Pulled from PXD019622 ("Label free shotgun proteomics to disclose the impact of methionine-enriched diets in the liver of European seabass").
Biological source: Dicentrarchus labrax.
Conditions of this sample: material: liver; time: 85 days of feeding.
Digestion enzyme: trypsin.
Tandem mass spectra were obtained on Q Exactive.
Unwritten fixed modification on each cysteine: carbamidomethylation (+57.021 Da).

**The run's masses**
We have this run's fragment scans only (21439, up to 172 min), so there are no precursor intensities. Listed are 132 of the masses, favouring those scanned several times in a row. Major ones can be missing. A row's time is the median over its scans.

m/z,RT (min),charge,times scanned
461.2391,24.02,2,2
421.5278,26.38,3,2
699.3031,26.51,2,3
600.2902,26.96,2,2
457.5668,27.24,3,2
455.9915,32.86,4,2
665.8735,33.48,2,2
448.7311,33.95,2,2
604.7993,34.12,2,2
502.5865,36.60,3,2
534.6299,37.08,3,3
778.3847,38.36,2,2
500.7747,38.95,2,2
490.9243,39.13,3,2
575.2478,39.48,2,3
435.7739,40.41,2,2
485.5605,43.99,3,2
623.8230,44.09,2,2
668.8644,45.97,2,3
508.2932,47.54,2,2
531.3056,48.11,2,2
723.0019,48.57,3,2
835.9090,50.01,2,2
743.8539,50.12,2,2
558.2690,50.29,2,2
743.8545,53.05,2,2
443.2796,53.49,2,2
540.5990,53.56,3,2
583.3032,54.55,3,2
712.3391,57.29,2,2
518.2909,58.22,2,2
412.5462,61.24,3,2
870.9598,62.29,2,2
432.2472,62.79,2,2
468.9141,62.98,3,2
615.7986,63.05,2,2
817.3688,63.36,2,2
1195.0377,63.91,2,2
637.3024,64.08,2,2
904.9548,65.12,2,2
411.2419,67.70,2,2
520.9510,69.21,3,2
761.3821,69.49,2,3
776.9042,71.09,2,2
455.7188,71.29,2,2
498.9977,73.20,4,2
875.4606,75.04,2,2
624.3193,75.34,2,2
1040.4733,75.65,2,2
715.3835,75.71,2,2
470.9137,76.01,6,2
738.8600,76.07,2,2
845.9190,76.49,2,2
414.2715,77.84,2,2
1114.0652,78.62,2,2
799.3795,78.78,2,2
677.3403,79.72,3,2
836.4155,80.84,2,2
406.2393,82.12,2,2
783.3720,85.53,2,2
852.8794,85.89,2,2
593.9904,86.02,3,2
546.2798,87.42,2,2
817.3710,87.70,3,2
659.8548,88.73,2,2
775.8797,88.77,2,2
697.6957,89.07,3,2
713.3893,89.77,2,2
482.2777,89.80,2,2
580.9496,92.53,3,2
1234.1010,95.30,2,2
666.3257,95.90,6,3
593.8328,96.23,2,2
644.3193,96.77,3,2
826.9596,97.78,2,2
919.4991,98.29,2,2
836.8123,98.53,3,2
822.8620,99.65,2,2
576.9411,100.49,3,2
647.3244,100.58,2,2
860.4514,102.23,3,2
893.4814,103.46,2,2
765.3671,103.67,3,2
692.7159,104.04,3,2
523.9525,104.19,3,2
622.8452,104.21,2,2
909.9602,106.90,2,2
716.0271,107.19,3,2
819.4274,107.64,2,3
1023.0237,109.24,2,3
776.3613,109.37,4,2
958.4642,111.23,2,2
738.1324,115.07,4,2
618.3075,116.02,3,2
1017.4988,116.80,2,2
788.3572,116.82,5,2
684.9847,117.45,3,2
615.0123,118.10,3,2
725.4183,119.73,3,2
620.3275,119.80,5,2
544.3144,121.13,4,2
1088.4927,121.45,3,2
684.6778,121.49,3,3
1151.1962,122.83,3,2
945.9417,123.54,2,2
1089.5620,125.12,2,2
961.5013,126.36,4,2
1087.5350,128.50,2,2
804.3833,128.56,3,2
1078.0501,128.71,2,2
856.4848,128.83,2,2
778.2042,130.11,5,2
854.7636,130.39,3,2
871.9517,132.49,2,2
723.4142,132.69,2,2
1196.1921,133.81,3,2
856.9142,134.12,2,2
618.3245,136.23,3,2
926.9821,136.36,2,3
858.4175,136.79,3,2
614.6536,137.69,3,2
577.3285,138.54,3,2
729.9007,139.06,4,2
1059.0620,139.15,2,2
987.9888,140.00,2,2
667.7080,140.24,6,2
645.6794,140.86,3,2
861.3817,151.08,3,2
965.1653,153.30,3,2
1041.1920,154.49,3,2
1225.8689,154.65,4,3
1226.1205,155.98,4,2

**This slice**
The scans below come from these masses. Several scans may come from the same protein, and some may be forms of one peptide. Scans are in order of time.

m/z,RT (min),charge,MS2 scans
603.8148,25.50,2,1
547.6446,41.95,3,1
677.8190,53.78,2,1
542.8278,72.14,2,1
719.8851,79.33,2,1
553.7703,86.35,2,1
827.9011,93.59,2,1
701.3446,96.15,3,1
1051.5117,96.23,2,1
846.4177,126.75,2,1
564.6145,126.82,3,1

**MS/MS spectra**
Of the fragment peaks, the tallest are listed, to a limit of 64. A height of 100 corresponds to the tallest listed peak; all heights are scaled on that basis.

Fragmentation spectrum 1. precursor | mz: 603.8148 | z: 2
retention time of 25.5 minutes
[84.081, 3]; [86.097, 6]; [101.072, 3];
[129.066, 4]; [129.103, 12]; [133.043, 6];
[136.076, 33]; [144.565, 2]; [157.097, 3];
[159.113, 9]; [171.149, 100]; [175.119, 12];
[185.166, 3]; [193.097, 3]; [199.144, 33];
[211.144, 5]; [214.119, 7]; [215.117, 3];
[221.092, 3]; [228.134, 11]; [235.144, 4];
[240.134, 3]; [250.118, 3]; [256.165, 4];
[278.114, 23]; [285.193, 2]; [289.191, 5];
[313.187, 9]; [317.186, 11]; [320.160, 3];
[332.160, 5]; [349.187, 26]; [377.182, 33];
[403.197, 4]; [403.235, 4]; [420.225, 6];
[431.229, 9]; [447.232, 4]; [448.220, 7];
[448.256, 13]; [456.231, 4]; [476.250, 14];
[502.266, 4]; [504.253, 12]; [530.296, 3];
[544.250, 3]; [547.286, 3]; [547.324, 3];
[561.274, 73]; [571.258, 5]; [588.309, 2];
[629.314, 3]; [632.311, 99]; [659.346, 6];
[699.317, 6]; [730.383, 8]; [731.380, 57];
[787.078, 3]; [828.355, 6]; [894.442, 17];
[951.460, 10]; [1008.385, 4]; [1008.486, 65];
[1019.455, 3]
Annotation:
- 101.07: imm. Q
- 129.07: internal-AG
- 129.10: internal-VG-CO
- 136.08: imm. Y
- 157.10: internal-VG
- 171.15: a2
- 175.12: y1
- 193.10: internal-GY-CO
- 199.14: b2
- 214.12: internal-VGG
- 221.09: internal-GY
- 228.13: internal-VAG
- 256.17: b3
- 278.11: internal-GGY
- 285.19: a4
- 313.19: b4
- 320.16: internal-GYV
- 377.18: internal-VGGY
- 447.23: y4
- 448.26: a5
- 476.25: b5
- 504.25: y5
- 544.25: y6-NH3
- 561.27: y6
- 632.31: y7
- 731.38: y8
- 894.44: y9
- 951.46: y10
- 1008.49: y11
Likeliest peptide: VVGGYVAGGSGQR
Conf.: firm
Source protein: 'Keratin, type II cytoskeletal 8' (KRT8, E6ZFH1)
Likely also present: SVCEAAEQGVR, charge 2, m/z 603.28; its peaks: y5 588.31, y6 659.35, y7 730.38, y9 1019.46

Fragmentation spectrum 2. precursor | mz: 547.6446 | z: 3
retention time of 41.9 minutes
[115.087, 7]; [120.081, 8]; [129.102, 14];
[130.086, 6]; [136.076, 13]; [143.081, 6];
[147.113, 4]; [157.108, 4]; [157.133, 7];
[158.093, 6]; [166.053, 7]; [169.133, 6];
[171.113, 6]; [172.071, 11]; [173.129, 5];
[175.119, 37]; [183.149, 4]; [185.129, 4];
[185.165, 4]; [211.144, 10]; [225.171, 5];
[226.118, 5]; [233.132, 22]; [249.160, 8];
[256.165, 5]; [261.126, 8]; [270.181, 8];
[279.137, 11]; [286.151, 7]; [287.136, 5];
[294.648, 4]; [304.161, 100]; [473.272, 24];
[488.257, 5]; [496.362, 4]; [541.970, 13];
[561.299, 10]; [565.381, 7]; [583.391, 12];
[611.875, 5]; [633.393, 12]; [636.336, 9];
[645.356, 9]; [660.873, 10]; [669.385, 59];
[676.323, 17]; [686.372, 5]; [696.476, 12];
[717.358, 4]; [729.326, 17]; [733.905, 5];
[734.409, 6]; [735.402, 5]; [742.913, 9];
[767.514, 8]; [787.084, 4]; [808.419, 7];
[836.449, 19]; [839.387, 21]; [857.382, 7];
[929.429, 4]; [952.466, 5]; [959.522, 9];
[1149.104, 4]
Annotation:
- 157.11: y1-H2O
- 157.13: internal-LA-CO
- 158.09: y1-NH3
- 172.07: internal-GN
- 175.12: y1
- 185.13: internal-LA
- 286.15: y2-H2O
- 287.14: y2-NH3
- 304.16: y2
- 496.36: b4
- 541.97: p-NH3+++
- 565.38: b5-H2O
- 583.39: b5
- 611.88: b11++
- 660.87: b12-NH3++
- 669.39: b12++
- 686.37: y12++
- 696.48: b6
- 729.33: y6-NH3
- 733.91: b13++
- 734.41: b13++ M+1
- 742.91: y13++
- 767.51: b7
- 857.38: y7-NH3
Likeliest peptide: RLLISLAQGNRDER
Conf.: firm
Source protein: Annexin (anxa11a, A0A8C4GN54)

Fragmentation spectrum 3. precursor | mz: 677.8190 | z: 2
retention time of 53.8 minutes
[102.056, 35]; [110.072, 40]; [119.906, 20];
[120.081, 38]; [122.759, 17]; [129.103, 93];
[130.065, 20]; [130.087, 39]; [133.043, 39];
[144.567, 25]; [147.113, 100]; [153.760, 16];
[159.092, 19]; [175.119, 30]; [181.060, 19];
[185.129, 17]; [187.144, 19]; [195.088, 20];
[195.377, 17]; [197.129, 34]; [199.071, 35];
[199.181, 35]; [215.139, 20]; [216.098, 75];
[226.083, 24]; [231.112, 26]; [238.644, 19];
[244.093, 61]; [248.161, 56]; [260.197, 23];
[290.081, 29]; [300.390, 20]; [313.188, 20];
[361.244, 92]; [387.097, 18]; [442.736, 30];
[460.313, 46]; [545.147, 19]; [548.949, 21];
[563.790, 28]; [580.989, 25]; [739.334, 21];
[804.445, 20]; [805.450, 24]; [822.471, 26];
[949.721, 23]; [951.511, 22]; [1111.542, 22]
Annotation:
- 102.06: imm. E
- 120.08: imm. F
- 129.10: y1-H2O
- 130.09: y1-NH3
- 133.04: imm. C(cam)
- 147.11: y1
- 187.14: internal-LT-CO
- 197.13: internal-LT-H2O
- 215.14: internal-LT
- 216.10: a2
- 226.08: b2-H2O
- 244.09: b2
- 248.16: y2
- 290.08: internal-EC
- 361.24: y3
- 387.10: b3-NH3
- 460.31: y4
- 805.45: y7-NH3
- 822.47: y7
- 951.51: y8
- 1111.54: y9
Likeliest peptide: NECENTFVLTK
Conf.: firm
Source protein: 'Keratin, type II cytoskeletal 8' (KRT8, E6ZFH1)

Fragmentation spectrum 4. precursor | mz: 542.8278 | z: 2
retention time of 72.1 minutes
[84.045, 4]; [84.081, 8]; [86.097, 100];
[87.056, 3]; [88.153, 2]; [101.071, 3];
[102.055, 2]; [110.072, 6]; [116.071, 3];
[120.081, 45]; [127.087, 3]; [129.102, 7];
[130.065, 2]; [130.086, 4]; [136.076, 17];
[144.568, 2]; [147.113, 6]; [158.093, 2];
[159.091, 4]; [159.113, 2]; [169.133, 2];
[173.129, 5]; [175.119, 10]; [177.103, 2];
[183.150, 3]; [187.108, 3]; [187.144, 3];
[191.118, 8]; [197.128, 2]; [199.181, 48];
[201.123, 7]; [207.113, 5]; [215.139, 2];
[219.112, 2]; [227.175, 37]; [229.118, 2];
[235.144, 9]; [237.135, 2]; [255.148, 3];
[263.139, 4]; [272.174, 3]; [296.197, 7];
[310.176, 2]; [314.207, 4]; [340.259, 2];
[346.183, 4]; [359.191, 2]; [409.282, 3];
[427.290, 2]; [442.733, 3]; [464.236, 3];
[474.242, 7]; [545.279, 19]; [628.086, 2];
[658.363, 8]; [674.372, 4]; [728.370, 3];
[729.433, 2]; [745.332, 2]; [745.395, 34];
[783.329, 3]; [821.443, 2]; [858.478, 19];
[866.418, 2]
Annotation:
- 84.05: imm. Q-NH3
- 86.10: imm. L/I
- 87.06: imm. N
- 101.07: imm. Q
- 158.09: y1-NH3
- 173.13: internal-IS-CO
- 175.12: y1
- 199.18: a2
- 201.12: internal-IS
- 227.18: b2
- 296.20: internal-LIS-H2O
- 314.21: internal-LIS
- 340.26: b3
- 346.18: y3
- 409.28: b4-H2O
- 427.29: b4
- 474.24: y4
- 545.28: y5
- 658.36: y6
- 728.37: y7-NH3
- 745.40: y7
- 858.48: y8
Likeliest peptide: LLISLAQGNR
Conf.: firm
Source protein: Annexin (anxa11a, A0A8C4GN54)

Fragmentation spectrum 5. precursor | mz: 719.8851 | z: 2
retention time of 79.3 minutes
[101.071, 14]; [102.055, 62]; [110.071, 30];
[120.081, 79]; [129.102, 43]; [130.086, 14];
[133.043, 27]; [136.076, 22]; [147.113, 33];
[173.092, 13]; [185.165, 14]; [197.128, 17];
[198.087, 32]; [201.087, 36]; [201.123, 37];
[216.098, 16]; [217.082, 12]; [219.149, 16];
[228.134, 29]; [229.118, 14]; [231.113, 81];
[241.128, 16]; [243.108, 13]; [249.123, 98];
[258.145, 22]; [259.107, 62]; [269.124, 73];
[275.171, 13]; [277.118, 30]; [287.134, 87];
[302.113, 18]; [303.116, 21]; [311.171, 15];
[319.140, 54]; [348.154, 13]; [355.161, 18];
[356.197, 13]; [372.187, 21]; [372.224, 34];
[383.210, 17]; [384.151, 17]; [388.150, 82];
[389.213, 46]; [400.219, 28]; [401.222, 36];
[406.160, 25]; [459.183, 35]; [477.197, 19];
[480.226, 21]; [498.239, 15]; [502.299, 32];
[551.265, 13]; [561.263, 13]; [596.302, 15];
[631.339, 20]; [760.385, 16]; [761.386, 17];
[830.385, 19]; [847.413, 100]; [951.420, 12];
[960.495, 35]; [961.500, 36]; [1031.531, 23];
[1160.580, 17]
Annotation: -
Likeliest peptide: no peptide assigned

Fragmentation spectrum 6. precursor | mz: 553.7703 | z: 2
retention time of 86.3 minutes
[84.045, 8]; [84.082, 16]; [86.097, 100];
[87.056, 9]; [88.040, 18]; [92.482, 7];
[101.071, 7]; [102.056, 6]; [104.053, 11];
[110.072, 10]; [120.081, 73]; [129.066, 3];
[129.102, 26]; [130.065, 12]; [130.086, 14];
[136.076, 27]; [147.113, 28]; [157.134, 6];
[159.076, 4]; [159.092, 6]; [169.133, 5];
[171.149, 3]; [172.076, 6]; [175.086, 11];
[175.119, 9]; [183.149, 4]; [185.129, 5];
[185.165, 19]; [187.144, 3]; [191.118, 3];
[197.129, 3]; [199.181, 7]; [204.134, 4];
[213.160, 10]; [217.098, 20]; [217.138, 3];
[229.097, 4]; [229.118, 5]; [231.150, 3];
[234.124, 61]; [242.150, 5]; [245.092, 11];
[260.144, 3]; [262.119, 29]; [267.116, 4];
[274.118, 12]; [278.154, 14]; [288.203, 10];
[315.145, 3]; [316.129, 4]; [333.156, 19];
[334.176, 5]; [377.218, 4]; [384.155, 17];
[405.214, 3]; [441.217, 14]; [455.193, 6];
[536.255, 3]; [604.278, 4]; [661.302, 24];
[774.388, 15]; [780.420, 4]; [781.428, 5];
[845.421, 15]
Annotation:
- 84.08: imm. K-NH3
- 86.10: imm. L/I
- 87.06: a1
- 104.05: imm. M
- 120.08: imm. F
- 129.10: y1-H2O
- 130.09: y1-NH3
- 136.08: imm. Y
- 147.11: y1
- 157.13: internal-AI-CO
- 185.13: internal-AI
- 234.12: a2
- 242.15: internal-AIG
- 245.09: b2-NH3
- 260.14: y2-H2O
- 262.12: b2
- 278.15: y2
- 315.15: b3-H2O
- 316.13: b3-NH3
- 333.16: b3
- 334.18: internal-IGY
- 384.16: internal-GYY
- 405.21: internal-AIGY
- 441.22: y3
- 604.28: y4
- 661.30: y5
- 774.39: y6
- 845.42: y7
Likeliest peptide: NFAIGYYMK
Conf.: firm
Source protein: glutaminase (gls2b, A0A8C4H7N9)

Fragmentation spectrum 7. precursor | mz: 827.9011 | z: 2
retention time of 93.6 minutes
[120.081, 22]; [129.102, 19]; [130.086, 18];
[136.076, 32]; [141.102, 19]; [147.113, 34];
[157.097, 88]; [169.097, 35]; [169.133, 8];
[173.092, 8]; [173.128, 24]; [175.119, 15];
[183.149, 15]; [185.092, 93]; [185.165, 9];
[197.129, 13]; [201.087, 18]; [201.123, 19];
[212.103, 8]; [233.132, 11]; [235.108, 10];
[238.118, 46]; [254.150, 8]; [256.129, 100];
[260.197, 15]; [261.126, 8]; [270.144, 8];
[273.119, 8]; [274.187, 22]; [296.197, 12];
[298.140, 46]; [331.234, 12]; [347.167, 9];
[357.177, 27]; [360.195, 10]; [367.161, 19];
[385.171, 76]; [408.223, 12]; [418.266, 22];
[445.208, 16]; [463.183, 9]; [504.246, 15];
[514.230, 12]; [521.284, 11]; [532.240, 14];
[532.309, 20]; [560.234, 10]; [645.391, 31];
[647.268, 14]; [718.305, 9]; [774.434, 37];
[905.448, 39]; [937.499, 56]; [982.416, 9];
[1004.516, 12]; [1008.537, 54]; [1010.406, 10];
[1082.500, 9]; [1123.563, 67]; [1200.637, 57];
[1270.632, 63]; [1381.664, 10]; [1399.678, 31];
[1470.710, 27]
Annotation:
- 120.08: imm. F
- 129.10: y1-H2O
- 130.09: y1-NH3
- 136.08: imm. Y
- 141.10: internal-PA-CO
- 147.11: y1
- 157.10: a2
- 169.10: internal-PA
- 173.09: internal-AE-CO
- 185.09: b2
- 201.09: internal-AE
- 235.11: internal-AY
- 238.12: b3-H2O
- 256.13: b3
- 260.20: y2
- 273.12: internal-NSA
- 298.14: internal-PAE
- 331.23: y3
- 357.18: a4
- 367.16: b4-H2O
- 385.17: b4
- 418.27: y4
- 445.21: internal-PAEF
- 463.18: internal-AEFD
- 504.25: a5
- 514.23: b5-H2O
- 532.24: b5
- 532.31: y5
- 560.23: internal-PAEFD
- 645.39: y6
- 647.27: b6
- 718.31: b7
- 774.43: y7
- 937.50: y8
- 982.42: a9
- 1008.54: y9
- 1010.41: b9
- 1123.56: y10
- 1270.63: y11
- 1381.66: y12-H2O
- 1399.68: y12
- 1470.71: y13
Likeliest peptide: SPAEFDAYELNSAIK
Conf.: firm
Source protein: Annexin (anxa11a, A0A8C4GN54)
Likely also present: QGGPIPVVPTADFQAR, charge 2, m/z 826.94; its peaks: y1 175.12, y4 521.28, y8 905.45, y9 1004.52, y11 1200.64

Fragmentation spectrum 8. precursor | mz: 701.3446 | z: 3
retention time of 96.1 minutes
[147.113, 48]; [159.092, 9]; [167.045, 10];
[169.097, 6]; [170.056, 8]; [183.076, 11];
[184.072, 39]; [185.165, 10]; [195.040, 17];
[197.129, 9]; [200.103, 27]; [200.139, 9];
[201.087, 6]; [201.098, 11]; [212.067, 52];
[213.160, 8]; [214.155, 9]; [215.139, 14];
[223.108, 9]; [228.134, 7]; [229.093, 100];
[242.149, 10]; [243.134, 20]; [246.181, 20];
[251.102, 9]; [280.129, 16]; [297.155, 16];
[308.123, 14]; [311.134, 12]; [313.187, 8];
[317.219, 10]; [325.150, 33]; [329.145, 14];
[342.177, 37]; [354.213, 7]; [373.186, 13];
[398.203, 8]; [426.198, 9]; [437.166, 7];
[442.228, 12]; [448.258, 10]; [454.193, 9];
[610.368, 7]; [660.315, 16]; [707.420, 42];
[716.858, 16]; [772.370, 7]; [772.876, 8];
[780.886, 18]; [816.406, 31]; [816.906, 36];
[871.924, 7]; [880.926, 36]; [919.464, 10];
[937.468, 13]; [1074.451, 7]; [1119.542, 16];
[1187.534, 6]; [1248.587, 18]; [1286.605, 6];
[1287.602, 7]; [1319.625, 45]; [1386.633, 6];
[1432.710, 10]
Annotation:
- 147.11: y1
- 183.08: internal-EA-H2O
- 200.10: internal-AQ
- 200.14: internal-NL-CO
- 201.09: internal-EA
- 201.10: a2
- 212.07: b2-NH3
- 214.16: internal-QI-CO
- 215.14: internal-LE-CO
- 228.13: internal-NL
- 229.09: b2
- 242.15: internal-QI
- 243.13: internal-LE
- 246.18: y2
- 311.13: internal-EAQ-H2O
- 313.19: internal-AQI
- 317.22: y3
- 325.15: b3-NH3
- 329.15: internal-EAQ
- 342.18: b3
- 442.23: internal-LEAQ
- 448.26: y4
- 454.19: b4-NH3
- 660.32: y12++
- 716.86: y13++
- 772.37: y14-NH3++
- 772.88: y14-NH3++ M+1
- 780.89: y14++
- 816.41: y15++
- 816.91: y15++ M+1
- 871.92: y16-H2O++
- 880.93: y16++
- 919.46: y8
- 937.47: y17++
- 1119.54: y10
- 1248.59: y11
- 1319.63: y12
- 1432.71: y13
Likeliest peptide: NNLEAQIAEAEERGEMAVK
Conf.: firm
Source protein: 'Keratin, type II cytoskeletal 8' (KRT8, E6ZFH1)

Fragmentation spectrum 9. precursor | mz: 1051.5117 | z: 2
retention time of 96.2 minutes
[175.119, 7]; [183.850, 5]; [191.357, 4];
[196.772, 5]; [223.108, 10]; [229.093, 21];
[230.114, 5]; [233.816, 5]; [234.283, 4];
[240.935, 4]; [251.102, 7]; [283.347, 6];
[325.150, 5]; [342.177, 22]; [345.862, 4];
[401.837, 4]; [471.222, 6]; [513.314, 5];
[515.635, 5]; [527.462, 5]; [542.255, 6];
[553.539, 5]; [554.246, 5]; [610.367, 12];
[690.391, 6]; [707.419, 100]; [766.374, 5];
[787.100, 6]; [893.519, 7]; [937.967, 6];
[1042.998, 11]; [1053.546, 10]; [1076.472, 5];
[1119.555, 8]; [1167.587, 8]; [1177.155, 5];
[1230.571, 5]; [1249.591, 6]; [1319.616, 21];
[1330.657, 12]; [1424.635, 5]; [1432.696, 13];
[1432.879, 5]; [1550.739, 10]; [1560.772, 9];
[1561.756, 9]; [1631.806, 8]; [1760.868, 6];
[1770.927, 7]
The same neutral mass as scan 8, at another charge and at about the same time. Recurring here: that scan's b2, b3, y10, y12 and y13.
Annotation:
- 229.09: b2
- 325.15: b3-NH3
- 342.18: b3
- 471.22: b4
- 542.26: b5
- 766.37: b7-NH3
- 1043.00: p-NH3++
- 1119.56: y10
- 1230.57: y11-H2O
- 1319.62: y12
- 1432.70: y13
- 1560.77: y14
- 1631.81: y15
- 1760.87: y16
Likeliest peptide: NNLEAQIAEAEERGEMAVK
Conf.: good
Source protein: 'Keratin, type II cytoskeletal 8' (KRT8, E6ZFH1)

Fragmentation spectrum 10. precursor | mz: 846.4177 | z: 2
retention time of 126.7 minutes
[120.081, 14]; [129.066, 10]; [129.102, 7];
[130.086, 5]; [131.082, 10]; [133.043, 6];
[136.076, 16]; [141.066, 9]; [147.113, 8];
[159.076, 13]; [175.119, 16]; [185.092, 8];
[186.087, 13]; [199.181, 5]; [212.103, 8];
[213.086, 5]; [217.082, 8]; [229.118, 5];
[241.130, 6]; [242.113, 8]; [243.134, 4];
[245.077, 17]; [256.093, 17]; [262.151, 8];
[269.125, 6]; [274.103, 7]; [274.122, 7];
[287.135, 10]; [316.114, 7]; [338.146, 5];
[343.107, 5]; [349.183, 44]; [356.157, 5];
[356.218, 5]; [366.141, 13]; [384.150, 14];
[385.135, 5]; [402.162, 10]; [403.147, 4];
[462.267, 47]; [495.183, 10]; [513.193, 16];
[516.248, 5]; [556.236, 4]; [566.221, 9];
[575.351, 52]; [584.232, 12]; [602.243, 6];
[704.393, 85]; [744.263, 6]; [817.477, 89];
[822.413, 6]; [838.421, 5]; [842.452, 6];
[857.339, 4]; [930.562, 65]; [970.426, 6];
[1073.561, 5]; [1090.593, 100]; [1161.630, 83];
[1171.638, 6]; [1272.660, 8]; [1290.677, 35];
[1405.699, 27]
Annotation:
- 129.07: b2
- 131.08: internal-GT-CO
- 133.04: imm. C(cam)
- 141.07: internal-GT-H2O
- 159.08: internal-GT
- 175.12: y1
- 186.09: b3
- 217.08: internal-TD
- 243.13: internal-IE
- 245.08: internal-DE
- 256.09: internal-GTD-H2O
- 262.15: y2
- 269.13: b4-H2O
- 274.10: internal-GTD
- 274.12: internal-CL
- 287.14: b4
- 316.11: internal-DEA
- 349.18: y3
- 356.22: internal-LIE
- 384.15: b5-H2O
- 402.16: b5
- 403.15: internal-GTDE
- 462.27: y4
- 513.19: b6-H2O
- 516.25: internal-CLIE
- 575.35: y5
- 584.23: b7-H2O
- 602.24: b7
- 704.39: y6
- 744.26: b8-H2O
- 817.48: y7
- 857.34: b9-H2O
- 930.56: y8
- 970.43: b10-H2O
- 1073.56: y9-NH3
- 1090.59: y9
- 1161.63: y10
- 1272.66: y11-H2O
- 1290.68: y11
- 1405.70: y12
Likeliest peptide: GAGTDEACLIEILSSR
Conf.: firm
Source protein: Annexin (anxa11a, A0A8C4GN54)

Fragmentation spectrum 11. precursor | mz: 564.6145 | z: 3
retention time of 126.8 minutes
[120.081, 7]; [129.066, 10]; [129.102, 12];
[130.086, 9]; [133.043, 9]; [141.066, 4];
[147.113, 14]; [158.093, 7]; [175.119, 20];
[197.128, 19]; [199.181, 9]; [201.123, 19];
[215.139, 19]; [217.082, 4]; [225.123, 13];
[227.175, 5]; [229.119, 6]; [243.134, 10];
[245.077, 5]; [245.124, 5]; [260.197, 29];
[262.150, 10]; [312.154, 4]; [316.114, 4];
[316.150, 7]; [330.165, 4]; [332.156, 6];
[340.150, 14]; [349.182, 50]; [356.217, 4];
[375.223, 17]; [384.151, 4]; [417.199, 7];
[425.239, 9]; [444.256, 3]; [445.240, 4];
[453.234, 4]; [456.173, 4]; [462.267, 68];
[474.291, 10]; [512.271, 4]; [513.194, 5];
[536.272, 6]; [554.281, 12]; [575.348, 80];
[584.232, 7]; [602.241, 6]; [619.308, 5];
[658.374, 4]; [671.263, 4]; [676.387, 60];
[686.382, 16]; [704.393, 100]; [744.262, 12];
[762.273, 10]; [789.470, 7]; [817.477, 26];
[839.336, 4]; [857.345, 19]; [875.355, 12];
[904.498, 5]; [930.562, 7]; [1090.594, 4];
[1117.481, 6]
The same neutral mass as scan 10, at another charge and at about the same time. The peaks in common include that scan's y2, y3, y4, y5, y6, y7, y8 and y9.
Annotation:
- 129.07: b2
- 133.04: imm. C(cam)
- 158.09: a3
- 175.12: y1
- 199.18: internal-LI-CO
- 201.12: internal-LS
- 215.14: internal-IE-CO
- 217.08: internal-TD
- 225.12: internal-IE-H2O
- 227.18: internal-LI
- 243.13: internal-IE
- 245.08: internal-DE
- 245.12: y2-NH3
- 262.15: y2
- 316.11: internal-DEA
- 332.16: y3-NH3
- 349.18: y3
- 356.22: internal-LIE
- 384.15: b5-H2O
- 444.26: y4-H2O
- 445.24: y4-NH3
- 462.27: y4
- 513.19: b6-H2O
- 575.35: y5
- 584.23: b7-H2O
- 602.24: b7
- 686.38: y6-H2O
- 704.39: y6
- 744.26: b8-H2O
- 762.27: b8
- 817.48: y7
- 857.35: b9-H2O
- 875.36: b9
- 930.56: y8
- 1090.59: y9
- 1117.48: b11
Likeliest peptide: GAGTDEACLIEILSSR
Conf.: firm
Source protein: Annexin (anxa11a, A0A8C4GN54)

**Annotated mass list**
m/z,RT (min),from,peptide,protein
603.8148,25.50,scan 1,VVGGYVAGGSGQR,KRT8
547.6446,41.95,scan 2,RLLISLAQGNRDER,anxa11a
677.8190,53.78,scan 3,NECENTFVLTK,KRT8
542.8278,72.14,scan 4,LLISLAQGNR,anxa11a
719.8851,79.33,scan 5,not assigned,-
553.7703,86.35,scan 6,NFAIGYYMK,gls2b
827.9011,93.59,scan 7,SPAEFDAYELNSAIK,anxa11a
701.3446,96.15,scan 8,NNLEAQIAEAEERGEMAVK,KRT8
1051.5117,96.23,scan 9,NNLEAQIAEAEERGEMAVK,KRT8
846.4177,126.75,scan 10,GAGTDEACLIEILSSR,anxa11a
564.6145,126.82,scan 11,GAGTDEACLIEILSSR,anxa11a

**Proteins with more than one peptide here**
- Scans 1, 3, 8 and 9: 3 peptides of 'Keratin, type II cytoskeletal 8' (KRT8, E6ZFH1). These scans cover residues 67-79, 230-240 and 372-390 of its 557 residues.
- Scans 2, 4, 7, 10 and 11: 4 peptides of Annexin (anxa11a, A0A8C4GN54). These scans cover residues 337-367 and 401-414 of its 570 residues.